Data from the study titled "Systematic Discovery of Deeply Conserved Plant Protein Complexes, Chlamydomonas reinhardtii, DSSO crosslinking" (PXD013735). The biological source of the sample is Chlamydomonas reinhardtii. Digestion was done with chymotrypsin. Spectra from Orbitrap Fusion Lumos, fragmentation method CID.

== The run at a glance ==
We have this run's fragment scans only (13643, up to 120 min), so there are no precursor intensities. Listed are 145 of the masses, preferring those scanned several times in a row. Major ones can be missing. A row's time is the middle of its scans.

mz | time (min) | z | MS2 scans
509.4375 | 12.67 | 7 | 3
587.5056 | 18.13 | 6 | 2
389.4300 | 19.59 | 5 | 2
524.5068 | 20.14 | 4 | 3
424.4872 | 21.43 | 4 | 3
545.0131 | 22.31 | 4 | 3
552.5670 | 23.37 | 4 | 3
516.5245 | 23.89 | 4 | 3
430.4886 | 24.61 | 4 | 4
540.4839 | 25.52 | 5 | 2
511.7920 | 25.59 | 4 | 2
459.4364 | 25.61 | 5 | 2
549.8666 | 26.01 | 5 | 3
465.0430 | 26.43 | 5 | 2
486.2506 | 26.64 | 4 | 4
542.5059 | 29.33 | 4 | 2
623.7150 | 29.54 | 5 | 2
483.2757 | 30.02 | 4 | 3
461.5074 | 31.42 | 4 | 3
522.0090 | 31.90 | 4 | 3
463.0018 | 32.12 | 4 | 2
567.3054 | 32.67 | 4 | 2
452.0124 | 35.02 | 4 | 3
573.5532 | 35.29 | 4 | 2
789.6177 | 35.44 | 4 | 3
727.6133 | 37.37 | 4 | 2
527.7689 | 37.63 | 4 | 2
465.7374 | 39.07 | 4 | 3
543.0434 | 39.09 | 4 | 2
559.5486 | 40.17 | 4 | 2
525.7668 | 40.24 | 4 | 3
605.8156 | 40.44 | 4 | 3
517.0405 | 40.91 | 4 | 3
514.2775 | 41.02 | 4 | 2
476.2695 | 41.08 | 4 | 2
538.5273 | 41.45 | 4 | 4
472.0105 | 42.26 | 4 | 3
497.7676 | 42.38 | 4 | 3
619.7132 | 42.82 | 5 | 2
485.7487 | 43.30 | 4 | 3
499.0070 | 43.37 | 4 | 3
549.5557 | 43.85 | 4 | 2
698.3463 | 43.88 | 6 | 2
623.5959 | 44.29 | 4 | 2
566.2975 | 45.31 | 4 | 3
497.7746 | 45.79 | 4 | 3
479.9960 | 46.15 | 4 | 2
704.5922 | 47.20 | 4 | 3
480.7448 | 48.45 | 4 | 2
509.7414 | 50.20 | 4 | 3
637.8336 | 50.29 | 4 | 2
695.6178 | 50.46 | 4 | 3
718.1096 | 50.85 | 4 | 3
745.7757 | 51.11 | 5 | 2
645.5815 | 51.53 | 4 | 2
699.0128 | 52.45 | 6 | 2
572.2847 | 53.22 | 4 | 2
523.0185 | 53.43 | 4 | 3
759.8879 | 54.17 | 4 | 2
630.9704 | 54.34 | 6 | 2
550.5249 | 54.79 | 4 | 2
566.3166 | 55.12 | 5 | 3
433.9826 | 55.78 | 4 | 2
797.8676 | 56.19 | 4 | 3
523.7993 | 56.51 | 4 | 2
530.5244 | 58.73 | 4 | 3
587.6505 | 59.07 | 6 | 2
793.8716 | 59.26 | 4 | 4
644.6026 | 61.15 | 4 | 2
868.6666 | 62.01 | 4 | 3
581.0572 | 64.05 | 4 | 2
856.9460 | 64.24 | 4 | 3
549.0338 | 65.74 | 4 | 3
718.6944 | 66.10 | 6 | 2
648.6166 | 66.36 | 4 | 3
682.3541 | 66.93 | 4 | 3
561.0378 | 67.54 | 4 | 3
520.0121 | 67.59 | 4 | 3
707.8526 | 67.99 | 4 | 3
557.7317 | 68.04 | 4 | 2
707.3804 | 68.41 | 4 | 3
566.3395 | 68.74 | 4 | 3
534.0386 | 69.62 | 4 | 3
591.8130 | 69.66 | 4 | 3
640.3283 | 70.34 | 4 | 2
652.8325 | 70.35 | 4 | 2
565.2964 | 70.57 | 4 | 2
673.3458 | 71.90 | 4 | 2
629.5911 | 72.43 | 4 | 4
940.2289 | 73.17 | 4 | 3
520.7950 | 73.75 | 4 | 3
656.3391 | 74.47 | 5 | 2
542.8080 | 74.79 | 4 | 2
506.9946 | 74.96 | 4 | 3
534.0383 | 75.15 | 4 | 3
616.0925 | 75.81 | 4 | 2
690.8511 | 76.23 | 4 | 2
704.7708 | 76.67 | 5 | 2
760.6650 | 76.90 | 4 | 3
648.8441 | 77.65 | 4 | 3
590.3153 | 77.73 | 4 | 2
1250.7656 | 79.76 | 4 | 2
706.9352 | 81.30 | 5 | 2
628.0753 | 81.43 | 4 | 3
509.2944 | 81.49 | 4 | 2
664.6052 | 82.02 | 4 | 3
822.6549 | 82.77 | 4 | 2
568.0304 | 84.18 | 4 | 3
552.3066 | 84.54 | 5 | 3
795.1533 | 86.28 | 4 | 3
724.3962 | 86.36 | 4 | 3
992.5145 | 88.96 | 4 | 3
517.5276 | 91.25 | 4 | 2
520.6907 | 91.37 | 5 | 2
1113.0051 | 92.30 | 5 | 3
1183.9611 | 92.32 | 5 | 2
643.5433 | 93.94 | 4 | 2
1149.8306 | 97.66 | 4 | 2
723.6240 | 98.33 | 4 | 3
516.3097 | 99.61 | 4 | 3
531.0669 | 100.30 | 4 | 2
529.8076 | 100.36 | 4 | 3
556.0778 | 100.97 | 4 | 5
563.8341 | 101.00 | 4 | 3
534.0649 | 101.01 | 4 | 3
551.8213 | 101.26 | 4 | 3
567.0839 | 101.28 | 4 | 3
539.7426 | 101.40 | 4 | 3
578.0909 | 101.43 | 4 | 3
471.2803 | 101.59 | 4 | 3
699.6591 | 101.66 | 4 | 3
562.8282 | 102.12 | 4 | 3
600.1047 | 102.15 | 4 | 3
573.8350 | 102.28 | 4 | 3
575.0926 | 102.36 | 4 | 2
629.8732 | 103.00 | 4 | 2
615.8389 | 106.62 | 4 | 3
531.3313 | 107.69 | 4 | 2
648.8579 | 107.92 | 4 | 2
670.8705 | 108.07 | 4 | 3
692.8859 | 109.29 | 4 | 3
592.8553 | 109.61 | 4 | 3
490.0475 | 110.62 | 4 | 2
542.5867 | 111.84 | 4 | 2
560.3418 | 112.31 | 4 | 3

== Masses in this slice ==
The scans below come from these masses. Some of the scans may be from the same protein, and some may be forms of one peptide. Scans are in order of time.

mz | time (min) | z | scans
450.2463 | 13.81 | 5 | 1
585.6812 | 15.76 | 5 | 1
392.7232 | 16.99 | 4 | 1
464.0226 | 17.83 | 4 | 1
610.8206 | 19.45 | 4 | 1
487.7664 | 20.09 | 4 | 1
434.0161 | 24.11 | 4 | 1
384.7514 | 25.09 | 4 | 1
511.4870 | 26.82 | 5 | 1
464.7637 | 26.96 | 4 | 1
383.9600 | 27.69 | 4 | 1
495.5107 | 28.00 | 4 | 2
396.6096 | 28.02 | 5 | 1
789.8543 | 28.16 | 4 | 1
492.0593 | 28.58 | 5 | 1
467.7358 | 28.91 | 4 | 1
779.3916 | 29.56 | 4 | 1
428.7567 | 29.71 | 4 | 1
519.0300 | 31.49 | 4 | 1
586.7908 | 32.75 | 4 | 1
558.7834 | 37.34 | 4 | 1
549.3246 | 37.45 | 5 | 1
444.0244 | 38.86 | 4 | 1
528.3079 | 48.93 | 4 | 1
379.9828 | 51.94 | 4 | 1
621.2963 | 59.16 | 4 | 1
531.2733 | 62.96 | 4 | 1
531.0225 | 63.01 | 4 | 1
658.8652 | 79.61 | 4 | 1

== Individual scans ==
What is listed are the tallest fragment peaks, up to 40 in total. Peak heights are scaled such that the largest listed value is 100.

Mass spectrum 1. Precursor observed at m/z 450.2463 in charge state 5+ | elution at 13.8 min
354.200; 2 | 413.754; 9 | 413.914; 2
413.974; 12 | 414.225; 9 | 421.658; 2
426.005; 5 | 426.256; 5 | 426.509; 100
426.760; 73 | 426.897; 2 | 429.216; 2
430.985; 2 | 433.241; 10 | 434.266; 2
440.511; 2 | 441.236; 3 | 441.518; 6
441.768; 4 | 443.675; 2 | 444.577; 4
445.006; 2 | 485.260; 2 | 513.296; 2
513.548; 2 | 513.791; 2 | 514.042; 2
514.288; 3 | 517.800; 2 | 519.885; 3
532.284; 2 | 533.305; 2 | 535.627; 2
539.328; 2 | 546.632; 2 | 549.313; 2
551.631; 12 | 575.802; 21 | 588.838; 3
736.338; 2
Peptide call: ARTRLANDAKSAKKGGGDRQF
Probability correct: 0.60
Interpreted peaks:
  426.897 y(12)³⁺
  441.236 b(8)-NH3²⁺
  485.260 b(9)²⁺
  532.284 y(10)²⁺
  549.313 b(10)²⁺
  575.802 y(11)²⁺
  736.338 y(7)

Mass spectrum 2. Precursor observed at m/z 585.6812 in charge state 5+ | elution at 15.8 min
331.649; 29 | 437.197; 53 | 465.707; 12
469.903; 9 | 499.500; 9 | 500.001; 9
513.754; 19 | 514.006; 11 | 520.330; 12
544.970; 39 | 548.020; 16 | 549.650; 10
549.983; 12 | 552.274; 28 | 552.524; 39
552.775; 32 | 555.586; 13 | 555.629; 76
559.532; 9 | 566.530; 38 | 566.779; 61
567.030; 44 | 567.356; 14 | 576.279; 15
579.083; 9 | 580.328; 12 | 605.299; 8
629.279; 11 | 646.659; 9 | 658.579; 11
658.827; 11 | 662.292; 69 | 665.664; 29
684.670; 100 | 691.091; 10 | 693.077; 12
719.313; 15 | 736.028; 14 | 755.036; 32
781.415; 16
Peptide call: SRRADRGPPARGGGGGGGFGGGGGPGGPGGREM(+15.99)
Probability correct: 0.55
Interpreted peaks:
  331.649 y(6)²⁺
  437.197 y(9)²⁺
  465.707 y(10)²⁺
  646.659 b(22)³⁺
  662.292 y(6)
  665.664 b(23)³⁺
  684.670 b(24)³⁺
  719.313 y(7)
  736.028 b(26)³⁺
  755.036 b(27)³⁺
  781.415 b(7)-H2O

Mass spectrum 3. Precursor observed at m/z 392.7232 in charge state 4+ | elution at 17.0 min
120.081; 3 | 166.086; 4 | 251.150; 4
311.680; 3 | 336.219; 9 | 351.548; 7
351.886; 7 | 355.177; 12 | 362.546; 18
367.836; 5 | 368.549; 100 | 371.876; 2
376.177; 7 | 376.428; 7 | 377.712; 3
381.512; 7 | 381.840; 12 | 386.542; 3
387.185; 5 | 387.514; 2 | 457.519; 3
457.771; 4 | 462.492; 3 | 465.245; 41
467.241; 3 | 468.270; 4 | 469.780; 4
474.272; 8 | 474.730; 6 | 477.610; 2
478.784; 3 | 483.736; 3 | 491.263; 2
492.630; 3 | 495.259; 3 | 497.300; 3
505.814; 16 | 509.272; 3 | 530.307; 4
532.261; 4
Peptide call: HLVDNRPVKTNKF
Probability correct: 0.85
Interpreted peaks:
  120.081 immonium F
  166.086 y(1)
  251.150 b(2)
  368.549 y(9)³⁺
  465.245 b(4)
  468.270 b(12)³⁺
  477.610 y(12)³⁺
  491.263 y(4)-H2O
  509.272 y(4)
  530.307 b(9)²⁺

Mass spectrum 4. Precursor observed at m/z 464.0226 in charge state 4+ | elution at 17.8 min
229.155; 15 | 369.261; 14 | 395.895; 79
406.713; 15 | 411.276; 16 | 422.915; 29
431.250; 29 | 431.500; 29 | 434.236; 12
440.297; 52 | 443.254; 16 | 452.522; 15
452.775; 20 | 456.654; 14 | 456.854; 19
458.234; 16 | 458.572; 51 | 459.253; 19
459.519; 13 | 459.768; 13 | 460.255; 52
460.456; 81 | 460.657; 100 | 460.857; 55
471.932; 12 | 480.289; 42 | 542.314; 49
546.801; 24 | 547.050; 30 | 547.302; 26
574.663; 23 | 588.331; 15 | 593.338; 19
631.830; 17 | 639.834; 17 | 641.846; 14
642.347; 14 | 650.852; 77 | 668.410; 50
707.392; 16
Peptide call: RLVAIDSKKRRDGEPL
Probability correct: 0.90
Interpreted peaks:
  229.155 y(2)
  369.261 b(3)
  395.895 y(10)³⁺
  434.236 y(11)³⁺
  440.297 b(4)
  459.253 int(DSKK)
  459.519 precursor-H2O⁴⁺
  459.768 precursor-NH3⁴⁺
  471.932 y(12)³⁺
  480.289 b(12)³⁺
  542.314 b(14)³⁺
  574.663 b(15)³⁺
  593.338 y(10)²⁺
  641.846 y(11)-H2O²⁺
  642.347 y(11)-H2O²⁺ M+1
  650.852 y(11)²⁺
  668.410 b(6)
  707.392 y(12)²⁺

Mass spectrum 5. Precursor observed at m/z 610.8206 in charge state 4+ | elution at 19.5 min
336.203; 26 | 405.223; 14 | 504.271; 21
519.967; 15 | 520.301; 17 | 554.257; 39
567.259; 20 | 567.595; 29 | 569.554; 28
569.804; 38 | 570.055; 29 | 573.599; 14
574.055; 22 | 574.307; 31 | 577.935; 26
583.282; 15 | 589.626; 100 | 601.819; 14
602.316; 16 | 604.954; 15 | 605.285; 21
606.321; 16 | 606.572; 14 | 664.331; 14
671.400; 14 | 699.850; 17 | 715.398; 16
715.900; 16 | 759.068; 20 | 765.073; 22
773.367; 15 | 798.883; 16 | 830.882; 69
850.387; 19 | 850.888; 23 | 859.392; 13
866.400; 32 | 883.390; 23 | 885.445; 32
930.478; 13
Peptide call: AREPENADKTAKAKGSDLRVHF
Probability correct: 0.90
Interpreted peaks:
  336.203 y(5)²⁺
  504.271 b(14)³⁺
  519.967 y(14)³⁺
  520.301 y(14)³⁺ M+1
  583.282 b(5)
  606.321 precursor-H2O⁴⁺
  606.572 precursor-H2O⁴⁺ M+1
  671.400 y(5)
  715.398 y(13)²⁺
  715.900 y(13)²⁺ M+1
  759.068 b(21)³⁺
  883.390 b(8)
  885.445 b(17)²⁺
  930.478 y(8)

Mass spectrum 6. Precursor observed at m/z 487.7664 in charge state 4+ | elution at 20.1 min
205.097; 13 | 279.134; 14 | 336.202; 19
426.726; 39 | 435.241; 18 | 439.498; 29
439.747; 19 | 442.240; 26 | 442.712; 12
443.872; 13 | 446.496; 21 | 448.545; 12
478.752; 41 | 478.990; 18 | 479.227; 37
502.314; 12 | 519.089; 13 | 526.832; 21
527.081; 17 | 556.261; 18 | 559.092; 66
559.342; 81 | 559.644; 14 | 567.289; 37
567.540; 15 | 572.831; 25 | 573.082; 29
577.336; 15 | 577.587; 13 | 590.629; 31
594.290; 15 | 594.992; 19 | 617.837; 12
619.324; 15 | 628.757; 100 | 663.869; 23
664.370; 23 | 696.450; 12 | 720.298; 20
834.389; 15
Peptide call: RDVKSQVSKPC(+57.02)KQQLF
Probability correct: 0.60
Interpreted peaks:
  442.240 b(8)-NH3²⁺
  559.644 y(14)³⁺
  594.992 b(15)³⁺
  617.837 y(10)²⁺

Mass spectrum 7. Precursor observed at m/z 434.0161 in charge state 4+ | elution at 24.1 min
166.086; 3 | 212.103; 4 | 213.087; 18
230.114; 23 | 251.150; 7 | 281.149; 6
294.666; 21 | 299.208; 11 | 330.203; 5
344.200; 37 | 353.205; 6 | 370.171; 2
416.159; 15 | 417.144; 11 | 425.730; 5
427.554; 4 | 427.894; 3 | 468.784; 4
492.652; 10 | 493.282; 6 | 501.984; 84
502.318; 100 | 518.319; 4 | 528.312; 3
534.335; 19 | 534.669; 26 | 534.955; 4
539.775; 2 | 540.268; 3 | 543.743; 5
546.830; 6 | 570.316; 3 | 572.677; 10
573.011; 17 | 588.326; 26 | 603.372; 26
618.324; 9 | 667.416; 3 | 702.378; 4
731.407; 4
Peptide call: AKQPAQKLAVGIKAVPN
Probability correct: 0.90
Interpreted peaks:
  212.103 y(2)-H2O
  213.087 y(2)-NH3
  230.114 y(2)
  299.208 int(GIK)
  468.784 b(9)²⁺
  501.984 b(15)³⁺
  502.318 b(15)³⁺ M+1
  518.319 b(10)²⁺
  528.312 y(5)
  534.335 b(16)³⁺
  534.669 b(16)³⁺ M+1
  546.830 b(11)²⁺
  603.372 b(12)²⁺
  667.416 b(13)²⁺

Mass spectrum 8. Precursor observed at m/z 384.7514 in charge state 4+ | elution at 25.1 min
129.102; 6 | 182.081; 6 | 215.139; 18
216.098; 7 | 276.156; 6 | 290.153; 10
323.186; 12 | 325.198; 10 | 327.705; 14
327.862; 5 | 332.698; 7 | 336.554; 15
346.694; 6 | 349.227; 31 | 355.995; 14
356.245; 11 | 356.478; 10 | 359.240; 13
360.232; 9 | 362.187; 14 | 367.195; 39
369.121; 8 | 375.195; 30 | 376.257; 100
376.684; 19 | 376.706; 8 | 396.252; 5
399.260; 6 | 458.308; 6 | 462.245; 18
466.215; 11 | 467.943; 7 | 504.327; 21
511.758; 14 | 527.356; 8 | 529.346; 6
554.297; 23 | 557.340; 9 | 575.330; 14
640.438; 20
Peptide call: DLRRKLPKAVARL
Probability correct: 0.80
Interpreted peaks:
  336.554 b(8)³⁺
  355.995 y(12)⁴⁺
  356.245 y(12)⁴⁺ M+1
  359.240 y(3)
  360.232 b(9)³⁺
  458.308 y(4)
  504.327 b(8)²⁺
  529.346 y(5)

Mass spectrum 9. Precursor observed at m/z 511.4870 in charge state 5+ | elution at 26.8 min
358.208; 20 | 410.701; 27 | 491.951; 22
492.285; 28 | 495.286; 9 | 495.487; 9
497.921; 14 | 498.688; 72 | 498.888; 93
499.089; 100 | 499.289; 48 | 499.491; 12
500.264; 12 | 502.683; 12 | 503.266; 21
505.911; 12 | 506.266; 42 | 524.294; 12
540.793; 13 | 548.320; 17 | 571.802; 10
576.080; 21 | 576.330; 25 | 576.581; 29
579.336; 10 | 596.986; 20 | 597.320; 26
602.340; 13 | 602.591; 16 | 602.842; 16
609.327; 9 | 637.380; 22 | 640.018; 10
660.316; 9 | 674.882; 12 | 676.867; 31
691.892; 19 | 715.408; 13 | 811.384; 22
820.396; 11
Peptide call: RQPAALKEGEVGPM(+15.99)RRPVLAKSF
Probability correct: 0.60
Interpreted peaks:
  491.951 y(13)³⁺
  492.285 y(13)³⁺ M+1
  498.688 precursor-CH4SO⁵⁺
  498.888 precursor-CH4SO⁵⁺ M+1
  499.089 precursor-CH4SO⁵⁺ M+2
  499.289 precursor-CH4SO⁵⁺ M+3
  524.294 b(5)
  540.793 b(10)²⁺
  596.986 y(16)³⁺
  597.320 y(16)³⁺ M+1
  602.340 y(10)-NH3²⁺
  602.842 y(10)-NH3²⁺ M+1
  637.380 b(6)

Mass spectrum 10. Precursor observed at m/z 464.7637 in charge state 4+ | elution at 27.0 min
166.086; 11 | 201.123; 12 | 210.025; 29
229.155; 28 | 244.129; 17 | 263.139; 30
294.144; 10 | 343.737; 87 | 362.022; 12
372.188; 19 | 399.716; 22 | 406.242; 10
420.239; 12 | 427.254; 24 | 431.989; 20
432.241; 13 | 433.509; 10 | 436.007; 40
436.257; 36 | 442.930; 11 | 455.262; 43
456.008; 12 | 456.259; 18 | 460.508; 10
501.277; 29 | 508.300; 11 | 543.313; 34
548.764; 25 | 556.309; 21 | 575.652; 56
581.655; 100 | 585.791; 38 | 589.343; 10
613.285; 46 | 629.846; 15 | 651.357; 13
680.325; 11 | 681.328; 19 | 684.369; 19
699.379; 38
Peptide call: DLQREKAEAEKRAAKL
Probability correct: 0.90
Interpreted peaks:
  201.123 a(2)
  343.737 y(6)²⁺
  436.007 y(15)⁴⁺
  436.257 y(15)⁴⁺ M+1
  460.508 precursor-NH3⁴⁺
  508.300 y(9)²⁺
  543.313 y(14)³⁺
  575.652 b(15)³⁺
  585.791 b(10)²⁺

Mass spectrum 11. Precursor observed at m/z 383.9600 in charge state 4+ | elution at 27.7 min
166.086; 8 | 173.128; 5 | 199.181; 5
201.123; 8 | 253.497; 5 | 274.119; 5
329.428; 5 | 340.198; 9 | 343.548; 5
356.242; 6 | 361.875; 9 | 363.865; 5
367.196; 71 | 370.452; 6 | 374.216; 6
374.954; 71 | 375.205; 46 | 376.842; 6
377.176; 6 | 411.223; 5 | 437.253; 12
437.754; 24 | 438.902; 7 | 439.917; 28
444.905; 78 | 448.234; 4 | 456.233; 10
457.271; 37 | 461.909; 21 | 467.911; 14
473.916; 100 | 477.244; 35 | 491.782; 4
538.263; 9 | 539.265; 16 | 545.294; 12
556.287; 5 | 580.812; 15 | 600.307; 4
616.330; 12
Peptide call: LSTAASEDRLKRW
Probability correct: 0.99
Interpreted peaks:
  173.128 a(2)
  201.123 b(2)
  253.497 y(5)³⁺
  363.865 y(8)³⁺
  411.223 y(10)³⁺
  437.253 y(6)²⁺
  444.905 y(11)³⁺
  473.916 y(12)³⁺
  545.294 y(8)²⁺
  580.812 y(9)²⁺
  616.330 y(10)²⁺

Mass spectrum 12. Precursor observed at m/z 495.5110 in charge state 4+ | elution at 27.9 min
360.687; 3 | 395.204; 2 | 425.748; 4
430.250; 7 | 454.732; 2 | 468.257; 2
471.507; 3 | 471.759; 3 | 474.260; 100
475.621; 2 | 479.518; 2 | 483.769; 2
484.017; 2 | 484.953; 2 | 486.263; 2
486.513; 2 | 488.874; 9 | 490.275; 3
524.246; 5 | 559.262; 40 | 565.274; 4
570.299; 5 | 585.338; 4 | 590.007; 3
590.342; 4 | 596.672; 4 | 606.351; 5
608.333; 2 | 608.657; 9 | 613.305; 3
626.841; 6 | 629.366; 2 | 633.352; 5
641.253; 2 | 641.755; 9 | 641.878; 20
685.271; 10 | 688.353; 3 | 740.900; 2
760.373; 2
Peptide call: WRTDVRGEEPGLTRVAH
Probability correct: 0.70
Interpreted peaks:
  425.748 y(8)²⁺
  474.260 y(13)³⁺
  490.275 y(9)²⁺
  559.262 b(4)
  565.274 b(9)²⁺
  608.657 b(16)³⁺

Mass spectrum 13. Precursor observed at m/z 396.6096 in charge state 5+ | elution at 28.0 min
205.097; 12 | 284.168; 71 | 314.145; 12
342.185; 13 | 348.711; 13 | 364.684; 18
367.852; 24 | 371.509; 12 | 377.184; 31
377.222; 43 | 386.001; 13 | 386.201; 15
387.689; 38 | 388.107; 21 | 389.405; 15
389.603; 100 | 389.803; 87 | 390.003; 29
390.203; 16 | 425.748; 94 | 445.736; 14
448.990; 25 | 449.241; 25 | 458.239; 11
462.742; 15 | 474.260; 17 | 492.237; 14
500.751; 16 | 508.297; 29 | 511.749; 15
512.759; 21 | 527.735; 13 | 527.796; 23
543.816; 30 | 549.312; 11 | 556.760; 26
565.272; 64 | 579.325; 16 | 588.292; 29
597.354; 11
Peptide call: WRTDVRGEEPGLTRVAH
Probability correct: 0.90
Interpreted peaks:
  284.168 y(8)³⁺
  348.711 y(6)²⁺
  377.184 b(9)³⁺
  377.222 y(7)²⁺
  425.748 y(8)²⁺
  474.260 y(13)³⁺
  492.237 b(8)-NH3²⁺
  500.751 b(8)²⁺
  556.760 b(9)-NH3²⁺
  565.272 b(9)²⁺

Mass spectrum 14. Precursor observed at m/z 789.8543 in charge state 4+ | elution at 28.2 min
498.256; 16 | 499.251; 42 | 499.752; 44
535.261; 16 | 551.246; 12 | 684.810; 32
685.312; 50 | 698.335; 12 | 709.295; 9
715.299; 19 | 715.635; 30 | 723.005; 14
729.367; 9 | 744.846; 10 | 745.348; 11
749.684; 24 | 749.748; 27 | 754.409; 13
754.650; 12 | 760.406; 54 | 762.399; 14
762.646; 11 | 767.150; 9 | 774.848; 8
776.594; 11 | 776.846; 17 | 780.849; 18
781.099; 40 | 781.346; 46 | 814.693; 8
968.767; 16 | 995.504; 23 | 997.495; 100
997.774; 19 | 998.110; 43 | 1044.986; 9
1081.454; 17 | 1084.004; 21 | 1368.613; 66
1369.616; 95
Peptide call: ARDSSSSSTC(+57.02)NM(+15.99)DTEKVSTTPTVSTKESF
Probability correct: 0.60
Interpreted peaks:
  498.256 y(9)²⁺
  698.335 y(6)
  968.767 b(27)³⁺
  995.504 y(9)
  997.774 b(28)³⁺
  998.110 b(28)³⁺ M+1
  1081.454 b(20)²⁺

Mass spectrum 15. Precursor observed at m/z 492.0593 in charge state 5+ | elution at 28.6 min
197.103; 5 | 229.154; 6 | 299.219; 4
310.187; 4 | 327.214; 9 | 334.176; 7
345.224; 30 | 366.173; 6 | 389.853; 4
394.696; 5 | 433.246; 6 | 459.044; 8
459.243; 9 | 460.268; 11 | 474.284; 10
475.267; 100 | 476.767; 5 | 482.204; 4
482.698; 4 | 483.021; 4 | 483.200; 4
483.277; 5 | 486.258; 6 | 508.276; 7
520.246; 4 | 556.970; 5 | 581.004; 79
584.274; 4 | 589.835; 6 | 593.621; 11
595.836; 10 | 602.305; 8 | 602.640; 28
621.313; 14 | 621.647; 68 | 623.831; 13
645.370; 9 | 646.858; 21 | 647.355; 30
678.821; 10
Peptide call: SIRC(+57.02)RDNHGAVAEEALRRAKF
Probability correct: 0.90
Interpreted peaks:
  366.173 b(9)³⁺
  389.853 b(10)³⁺
  394.696 b(6)²⁺
  520.246 b(8)²⁺
  556.970 y(15)³⁺
  584.274 b(10)²⁺
  595.836 y(10)²⁺
  645.370 y(11)²⁺

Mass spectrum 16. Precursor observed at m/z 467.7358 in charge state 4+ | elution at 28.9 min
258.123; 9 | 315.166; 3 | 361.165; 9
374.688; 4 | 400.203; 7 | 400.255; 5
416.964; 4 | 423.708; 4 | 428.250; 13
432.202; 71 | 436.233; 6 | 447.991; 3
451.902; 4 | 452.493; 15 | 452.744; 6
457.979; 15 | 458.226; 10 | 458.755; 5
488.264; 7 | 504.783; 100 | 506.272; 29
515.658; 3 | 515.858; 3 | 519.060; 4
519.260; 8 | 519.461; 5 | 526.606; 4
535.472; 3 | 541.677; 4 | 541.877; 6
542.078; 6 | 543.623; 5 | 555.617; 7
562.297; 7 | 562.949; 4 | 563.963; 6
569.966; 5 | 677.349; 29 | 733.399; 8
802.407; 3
Peptide call: RGM(+15.99)PGPGERIATGRSFY
Probability correct: 0.50
Interpreted peaks:
  258.123 b(5)²⁺
  361.165 b(3)
  451.902 y(12)³⁺
  562.949 b(16)³⁺
  677.349 y(12)²⁺

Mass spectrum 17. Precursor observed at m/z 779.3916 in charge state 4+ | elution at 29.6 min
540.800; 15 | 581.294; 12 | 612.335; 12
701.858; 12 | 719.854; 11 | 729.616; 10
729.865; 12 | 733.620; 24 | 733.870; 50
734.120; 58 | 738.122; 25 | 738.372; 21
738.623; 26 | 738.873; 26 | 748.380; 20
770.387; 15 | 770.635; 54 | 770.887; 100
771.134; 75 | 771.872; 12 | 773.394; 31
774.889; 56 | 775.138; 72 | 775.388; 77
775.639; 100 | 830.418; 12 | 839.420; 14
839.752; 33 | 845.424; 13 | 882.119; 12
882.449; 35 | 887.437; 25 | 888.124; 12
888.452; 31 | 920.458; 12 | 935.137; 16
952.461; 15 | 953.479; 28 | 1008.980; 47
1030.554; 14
Peptide call: QGAVGRTTQAKNENNPSGQGRWPVKSAEF
Probability correct: 0.90
Interpreted peaks:
  540.800 b(11)-H2O²⁺
  581.294 y(5)
  612.335 int(PVKSAE)
  719.854 b(14)-NH3²⁺
  773.394 y(14)²⁺
  774.889 precursor-H2O⁴⁺
  775.138 precursor-NH3⁴⁺
  775.388 precursor-NH3⁴⁺ M+1
  775.639 precursor-NH3⁴⁺ M+2
  830.418 y(15)²⁺
  845.424 b(24)³⁺
  882.449 b(9)-NH3
  887.437 y(16)²⁺
  888.124 b(25)³⁺
  888.452 b(25)³⁺ M+1
  920.458 y(25)³⁺
  953.479 y(26)³⁺
  1008.980 y(18)²⁺

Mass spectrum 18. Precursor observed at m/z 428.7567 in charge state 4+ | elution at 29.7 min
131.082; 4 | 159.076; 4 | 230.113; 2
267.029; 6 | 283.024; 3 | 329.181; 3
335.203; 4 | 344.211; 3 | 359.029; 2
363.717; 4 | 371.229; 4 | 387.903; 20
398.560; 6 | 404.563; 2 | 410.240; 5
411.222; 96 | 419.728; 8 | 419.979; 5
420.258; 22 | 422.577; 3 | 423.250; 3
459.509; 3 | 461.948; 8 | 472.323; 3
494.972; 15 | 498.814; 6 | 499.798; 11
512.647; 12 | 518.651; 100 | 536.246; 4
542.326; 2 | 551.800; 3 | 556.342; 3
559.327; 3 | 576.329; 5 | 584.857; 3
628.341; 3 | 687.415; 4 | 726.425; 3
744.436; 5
Peptide call: SAAVSKTAAAPIERVKL
Probability correct: 0.90
Interpreted peaks:
  131.082 a(2)
  159.076 b(2)
  230.113 b(3)
  329.181 b(4)
  411.222 int(APIE)
  461.948 y(13)³⁺
  494.972 y(14)³⁺
  498.814 y(9)²⁺
  518.651 y(15)³⁺
  542.326 y(16)³⁺
  584.857 y(11)²⁺

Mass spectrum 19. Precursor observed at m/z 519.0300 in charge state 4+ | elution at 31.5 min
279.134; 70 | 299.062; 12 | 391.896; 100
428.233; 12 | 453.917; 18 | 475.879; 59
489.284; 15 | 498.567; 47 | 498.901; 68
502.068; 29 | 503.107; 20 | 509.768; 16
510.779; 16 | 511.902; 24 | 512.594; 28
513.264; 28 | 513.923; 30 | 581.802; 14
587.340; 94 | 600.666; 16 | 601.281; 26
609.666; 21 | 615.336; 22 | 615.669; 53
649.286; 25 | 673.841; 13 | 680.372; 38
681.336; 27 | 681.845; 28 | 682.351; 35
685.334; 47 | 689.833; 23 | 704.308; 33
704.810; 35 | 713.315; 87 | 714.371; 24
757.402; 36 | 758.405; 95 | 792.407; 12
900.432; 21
Peptide call: TQEELLGEPVAGGKGKGKGFA
Probability correct: 0.90
Interpreted peaks:
  391.896 y(13)³⁺
  453.917 y(15)³⁺
  489.284 y(11)²⁺
  587.340 y(13)²⁺
  601.281 b(5)
  615.336 y(19)³⁺
  680.372 y(15)²⁺
  714.371 b(6)
  900.432 b(8)

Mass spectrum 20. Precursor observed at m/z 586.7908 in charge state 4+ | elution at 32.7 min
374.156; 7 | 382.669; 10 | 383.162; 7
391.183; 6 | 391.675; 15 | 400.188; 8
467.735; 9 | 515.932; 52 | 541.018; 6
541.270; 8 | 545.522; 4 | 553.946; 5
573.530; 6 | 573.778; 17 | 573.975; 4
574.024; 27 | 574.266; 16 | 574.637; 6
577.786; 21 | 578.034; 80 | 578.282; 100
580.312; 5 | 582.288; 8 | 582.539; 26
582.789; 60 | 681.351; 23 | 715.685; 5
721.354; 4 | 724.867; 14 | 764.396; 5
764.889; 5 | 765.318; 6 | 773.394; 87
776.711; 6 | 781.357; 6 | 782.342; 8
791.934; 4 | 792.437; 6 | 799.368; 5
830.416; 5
Peptide call: QAKNENNPSGQGRWPVKSAEF
Probability correct: 0.90
Interpreted peaks:
  391.183 b(7)-H2O²⁺
  391.675 b(7)-NH3²⁺
  400.188 b(7)²⁺
  515.932 y(14)³⁺
  553.946 y(15)³⁺
  582.288 precursor-H2O⁴⁺
  582.539 precursor-NH3⁴⁺
  582.789 precursor-NH3⁴⁺ M+1
  681.351 y(12)²⁺
  715.685 y(19)³⁺
  724.867 y(13)²⁺
  764.396 y(14)-H2O²⁺
  773.394 y(14)²⁺
  781.357 b(7)-H2O
  782.342 b(7)-NH3
  799.368 b(7)
  830.416 y(15)²⁺

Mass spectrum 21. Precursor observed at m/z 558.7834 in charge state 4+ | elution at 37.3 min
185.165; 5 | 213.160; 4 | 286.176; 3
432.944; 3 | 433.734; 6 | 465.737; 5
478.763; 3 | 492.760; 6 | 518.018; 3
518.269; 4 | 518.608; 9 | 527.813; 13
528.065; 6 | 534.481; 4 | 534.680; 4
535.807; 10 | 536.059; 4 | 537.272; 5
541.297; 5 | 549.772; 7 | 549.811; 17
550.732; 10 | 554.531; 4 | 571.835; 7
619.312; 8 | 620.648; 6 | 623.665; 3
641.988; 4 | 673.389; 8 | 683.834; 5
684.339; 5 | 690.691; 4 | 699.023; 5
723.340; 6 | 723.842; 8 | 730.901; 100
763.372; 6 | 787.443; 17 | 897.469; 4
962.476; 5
Peptide call: HAAKGLEGSLSADEAKEVEKY
Probability correct: 0.90
Interpreted peaks:
  433.734 y(7)²⁺
  554.531 precursor-NH3⁴⁺
  619.312 b(13)²⁺
  683.834 b(14)²⁺
  684.339 b(14)²⁺ M+1
  699.023 y(20)³⁺
  763.372 y(14)²⁺

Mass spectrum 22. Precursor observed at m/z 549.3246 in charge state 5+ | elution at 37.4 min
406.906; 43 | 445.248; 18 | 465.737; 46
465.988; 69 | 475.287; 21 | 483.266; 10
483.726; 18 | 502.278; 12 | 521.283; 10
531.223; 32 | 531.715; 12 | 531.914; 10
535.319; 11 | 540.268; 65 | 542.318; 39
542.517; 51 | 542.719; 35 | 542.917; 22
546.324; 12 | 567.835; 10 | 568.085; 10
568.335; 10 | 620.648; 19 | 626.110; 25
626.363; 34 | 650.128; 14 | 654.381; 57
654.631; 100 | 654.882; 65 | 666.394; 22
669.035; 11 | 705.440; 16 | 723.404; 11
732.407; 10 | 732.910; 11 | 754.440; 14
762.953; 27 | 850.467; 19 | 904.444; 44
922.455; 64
Peptide call: KLAIAIKKVSELDDDKTKTVASVAKA
Probability correct: 0.90
Interpreted peaks:
  406.906 y(12)³⁺
  445.248 y(13)³⁺
  475.287 y(5)
  521.283 y(15)³⁺
  546.324 y(6)
  666.394 b(18)³⁺
  669.035 y(19)³⁺
  705.440 b(13)²⁺
  754.440 b(14)-NH3²⁺
  762.953 b(14)²⁺

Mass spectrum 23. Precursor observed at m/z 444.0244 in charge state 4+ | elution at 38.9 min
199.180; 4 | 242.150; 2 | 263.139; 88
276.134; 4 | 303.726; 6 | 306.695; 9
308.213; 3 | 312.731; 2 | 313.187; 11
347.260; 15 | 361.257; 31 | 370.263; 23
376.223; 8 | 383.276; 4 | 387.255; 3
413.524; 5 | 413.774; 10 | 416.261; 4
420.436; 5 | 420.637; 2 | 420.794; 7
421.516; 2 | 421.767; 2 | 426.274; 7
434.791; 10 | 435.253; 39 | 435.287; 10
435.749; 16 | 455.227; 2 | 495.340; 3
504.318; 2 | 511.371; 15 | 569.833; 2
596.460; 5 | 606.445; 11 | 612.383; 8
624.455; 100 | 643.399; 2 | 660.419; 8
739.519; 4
Peptide call: no reliable match

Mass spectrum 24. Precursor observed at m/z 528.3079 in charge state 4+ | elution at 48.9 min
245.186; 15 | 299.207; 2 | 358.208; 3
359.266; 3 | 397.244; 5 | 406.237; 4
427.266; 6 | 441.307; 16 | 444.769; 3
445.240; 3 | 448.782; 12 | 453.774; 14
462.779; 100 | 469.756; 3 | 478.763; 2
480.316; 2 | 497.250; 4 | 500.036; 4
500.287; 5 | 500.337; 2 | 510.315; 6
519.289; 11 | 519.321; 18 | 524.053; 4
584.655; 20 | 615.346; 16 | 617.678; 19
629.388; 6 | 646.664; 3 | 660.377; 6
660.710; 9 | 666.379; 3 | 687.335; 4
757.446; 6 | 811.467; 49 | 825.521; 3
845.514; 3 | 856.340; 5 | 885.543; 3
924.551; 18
Peptide call: none found

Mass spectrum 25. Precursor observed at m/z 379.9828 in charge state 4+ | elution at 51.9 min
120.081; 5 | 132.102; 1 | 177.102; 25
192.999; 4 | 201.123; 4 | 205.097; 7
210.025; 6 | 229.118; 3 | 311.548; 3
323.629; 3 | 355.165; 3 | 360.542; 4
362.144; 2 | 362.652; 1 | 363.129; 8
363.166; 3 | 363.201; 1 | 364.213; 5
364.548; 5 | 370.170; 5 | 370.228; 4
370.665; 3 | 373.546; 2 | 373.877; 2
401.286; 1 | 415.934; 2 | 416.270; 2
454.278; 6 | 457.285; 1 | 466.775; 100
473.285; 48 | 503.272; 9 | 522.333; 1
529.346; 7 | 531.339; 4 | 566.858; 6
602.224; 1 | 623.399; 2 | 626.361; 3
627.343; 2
Peptide call: VGDIAEVKAIKKVF
Probability correct: 0.90
Interpreted peaks:
  120.081 immonium F
  311.548 y(8)³⁺
  415.934 y(11)³⁺
  416.270 y(11)³⁺ M+1
  454.278 y(12)³⁺
  473.285 y(13)³⁺
  522.333 y(9)-H2O²⁺
  531.339 y(9)²⁺
  566.858 y(10)²⁺
  623.399 y(11)²⁺

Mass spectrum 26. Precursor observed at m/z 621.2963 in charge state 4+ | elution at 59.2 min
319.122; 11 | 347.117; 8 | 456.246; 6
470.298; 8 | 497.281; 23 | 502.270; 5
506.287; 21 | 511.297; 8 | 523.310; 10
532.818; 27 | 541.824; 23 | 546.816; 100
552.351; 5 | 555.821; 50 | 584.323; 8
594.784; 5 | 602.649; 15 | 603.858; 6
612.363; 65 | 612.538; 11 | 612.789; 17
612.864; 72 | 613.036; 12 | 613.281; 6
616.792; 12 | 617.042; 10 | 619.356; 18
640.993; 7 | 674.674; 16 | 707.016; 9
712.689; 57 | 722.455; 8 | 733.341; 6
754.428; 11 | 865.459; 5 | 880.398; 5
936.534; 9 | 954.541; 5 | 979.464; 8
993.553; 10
Peptide call: C(+57.02)WNTDC(+57.02)ESLRDLQGKPIRAY
Probability correct: 0.90
Interpreted peaks:
  319.122 a(2)
  347.117 b(2)
  506.287 y(13)³⁺
  523.310 y(9)²⁺
  602.649 y(15)³⁺
  616.792 precursor-H2O⁴⁺
  617.042 precursor-NH3⁴⁺
  619.356 y(5)
  640.993 y(16)³⁺
  674.674 y(17)³⁺
  712.689 y(18)³⁺

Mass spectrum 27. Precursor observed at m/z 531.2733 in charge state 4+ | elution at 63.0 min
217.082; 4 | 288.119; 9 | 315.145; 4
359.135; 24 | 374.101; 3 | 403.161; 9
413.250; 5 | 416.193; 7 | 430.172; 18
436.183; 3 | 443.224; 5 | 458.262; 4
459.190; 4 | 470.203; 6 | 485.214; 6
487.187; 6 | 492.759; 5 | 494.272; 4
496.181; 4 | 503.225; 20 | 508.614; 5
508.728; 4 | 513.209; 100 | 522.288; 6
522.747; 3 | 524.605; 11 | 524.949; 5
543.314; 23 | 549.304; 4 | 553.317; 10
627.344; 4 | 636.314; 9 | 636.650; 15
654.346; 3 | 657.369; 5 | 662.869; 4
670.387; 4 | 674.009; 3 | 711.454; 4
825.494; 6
Peptide call: TLRPC(+57.02)DASDTRQRLVFW picked at isotope +1
Probability correct: 0.60
Interpreted peaks:
  508.728 b(9)²⁺
  553.317 y(8)²⁺
  636.314 y(15)³⁺
  636.650 y(15)³⁺ M+1
  654.346 y(10)²⁺
  674.009 y(16)³⁺

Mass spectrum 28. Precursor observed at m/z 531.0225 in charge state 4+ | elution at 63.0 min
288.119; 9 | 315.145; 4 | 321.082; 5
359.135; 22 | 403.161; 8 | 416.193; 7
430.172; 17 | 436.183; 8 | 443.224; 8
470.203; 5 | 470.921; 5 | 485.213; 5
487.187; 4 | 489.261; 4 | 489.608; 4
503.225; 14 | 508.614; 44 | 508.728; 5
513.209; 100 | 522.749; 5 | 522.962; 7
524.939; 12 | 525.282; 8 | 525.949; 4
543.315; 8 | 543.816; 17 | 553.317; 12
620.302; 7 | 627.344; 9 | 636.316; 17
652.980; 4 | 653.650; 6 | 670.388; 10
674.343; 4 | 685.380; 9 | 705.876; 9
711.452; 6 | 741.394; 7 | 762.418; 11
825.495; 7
Peptide call: SAAAAATGAAAGATTARPPSPQQP
Probability correct: 0.15
Alternatives: TLRPC(+57.02)DASDTRQRLVFW [0.15]
The fragments do not clearly separate these candidates.
Interpreted peaks (best match):
  443.224 b(6)
  489.261 y(9)²⁺

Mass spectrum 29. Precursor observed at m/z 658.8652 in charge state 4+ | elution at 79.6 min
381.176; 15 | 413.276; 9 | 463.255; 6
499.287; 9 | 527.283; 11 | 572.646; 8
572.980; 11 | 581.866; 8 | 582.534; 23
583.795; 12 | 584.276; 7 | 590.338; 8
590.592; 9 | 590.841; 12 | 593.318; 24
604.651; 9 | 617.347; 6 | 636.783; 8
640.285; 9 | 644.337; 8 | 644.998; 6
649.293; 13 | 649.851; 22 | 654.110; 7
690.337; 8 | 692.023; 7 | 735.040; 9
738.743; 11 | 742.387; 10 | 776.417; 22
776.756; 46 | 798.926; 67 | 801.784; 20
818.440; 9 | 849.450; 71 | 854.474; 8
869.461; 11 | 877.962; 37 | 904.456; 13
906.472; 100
Peptide call: SADERKLVEELKELQSKTKVGPF picked at isotope +1
Probability correct: 0.35
Interpreted peaks:
  590.338 y(20)⁴⁺
  590.592 y(20)⁴⁺ M+1
  590.841 y(20)⁴⁺ M+2
  617.347 y(11)²⁺
  654.110 precursor-H2O⁴⁺

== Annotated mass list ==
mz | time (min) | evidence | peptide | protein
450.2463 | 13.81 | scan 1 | ARTRLANDAKSAKKGGGDRQF (uncertain) | ABT, if the peptide is right
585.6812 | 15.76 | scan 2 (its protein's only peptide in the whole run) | SRRADRGPPARGGGGGGGFGGGGGPGGPGGREM(+15.99) (uncertain) | Uncharacterized protein (A8J4I2), if the peptide is right (rests on one peptide)
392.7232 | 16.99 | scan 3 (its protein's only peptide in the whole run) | HLVDNRPVKTNKF | Eukaryotic translation initiation factor 3 subunit 7 (A0A2K3DSI2) (rests on one peptide)
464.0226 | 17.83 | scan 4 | RLVAIDSKKRRDGEPL | 30S ribosomal protein S16, chloroplastic (A8JDN8)
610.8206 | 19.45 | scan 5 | AREPENADKTAKAKGSDLRVHF | Uncharacterized protein (A8HS59)
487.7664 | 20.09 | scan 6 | RDVKSQVSKPC(+57.02)KQQLF (uncertain) | Golgi apparatus protein 1 (A0A2K3D2H8), if the peptide is right
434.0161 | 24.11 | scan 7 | AKQPAQKLAVGIKAVPN | Uncharacterized protein (A8HVP7)
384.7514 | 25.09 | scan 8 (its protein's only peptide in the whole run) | DLRRKLPKAVARL (uncertain) | Uncharacterized protein (A8J2N4), if the peptide is right (rests on one peptide)
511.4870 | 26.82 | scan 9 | RQPAALKEGEVGPM(+15.99)RRPVLAKSF (uncertain) | Uncharacterized protein (A0A2K3DLE7), if the peptide is right
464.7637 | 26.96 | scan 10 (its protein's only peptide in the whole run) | DLQREKAEAEKRAAKL | Uncharacterized protein (A0A2K3DRB9) (rests on one peptide)
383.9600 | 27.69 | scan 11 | LSTAASEDRLKRW | Peptidase C1A papain C-terminal domain-containing protein (A0A2K3E5G0)
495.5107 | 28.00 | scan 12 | WRTDVRGEEPGLTRVAH (uncertain) | Uncharacterized protein (A0A2K3DLE7), if the peptide is right
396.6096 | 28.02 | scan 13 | WRTDVRGEEPGLTRVAH | Uncharacterized protein (A0A2K3DLE7)
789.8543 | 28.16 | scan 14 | ARDSSSSSTC(+57.02)NM(+15.99)DTEKVSTTPTVSTKESF (uncertain) | Uncharacterized protein (A0A2K3DJ22), if the peptide is right
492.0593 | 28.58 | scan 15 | SIRC(+57.02)RDNHGAVAEEALRRAKF | Uncharacterized protein (A8IZK3)
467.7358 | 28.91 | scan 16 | RGM(+15.99)PGPGERIATGRSFY (uncertain) | Peptidase C1A papain C-terminal domain-containing protein (A0A2K3E5G0), if the peptide is right
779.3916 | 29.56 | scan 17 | QGAVGRTTQAKNENNPSGQGRWPVKSAEF | Uncharacterized protein (A8HS59)
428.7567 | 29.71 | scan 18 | SAAVSKTAAAPIERVKL | ABT
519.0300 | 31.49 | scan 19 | TQEELLGEPVAGGKGKGKGFA | YdbS-like PH domain-containing protein (A0A2K3DG80)
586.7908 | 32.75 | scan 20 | QAKNENNPSGQGRWPVKSAEF | Uncharacterized protein (A8HS59)
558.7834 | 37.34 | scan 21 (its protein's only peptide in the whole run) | HAAKGLEGSLSADEAKEVEKY | Uncharacterized protein (A8JCE9) (rests on one peptide)
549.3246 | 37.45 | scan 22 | KLAIAIKKVSELDDDKTKTVASVAKA | Uncharacterized protein (A8HVP7)
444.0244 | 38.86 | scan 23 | not assigned | -
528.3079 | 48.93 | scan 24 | not assigned | -
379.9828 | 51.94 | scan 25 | VGDIAEVKAIKKVF | 3-oxoacyl-[acyl-carrier-protein] synthase (A0A2K3D7U3)
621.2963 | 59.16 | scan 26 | C(+57.02)WNTDC(+57.02)ESLRDLQGKPIRAY | Uncharacterized protein (A0A2K3DJ22)
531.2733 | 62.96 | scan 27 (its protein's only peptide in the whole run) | TLRPC(+57.02)DASDTRQRLVFW picked at isotope +1 (uncertain) | Peptidase C1A papain C-terminal domain-containing protein (A0A2K3CNP0), if the peptide is right (rests on one peptide)
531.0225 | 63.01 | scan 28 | SAAAAATGAAAGATTARPPSPQQP (only a guess) | -
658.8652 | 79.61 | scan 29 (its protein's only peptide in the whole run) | SADERKLVEELKELQSKTKVGPF picked at isotope +1 (only a guess) | CDJ1, if the peptide is right (rests on one peptide)

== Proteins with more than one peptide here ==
- Scans 5, 17 and 20: 3 peptides of Uncharacterized protein (CHLRE_13g568900v5, A8HS59). These scans cover residues 5-26 and 64-92 of its 186 residues.
- Scans 7 and 22: 2 peptides of Uncharacterized protein (CHLRE_06g272850v5, A8HVP7). These scans cover residues 193-235 of its 235 residues.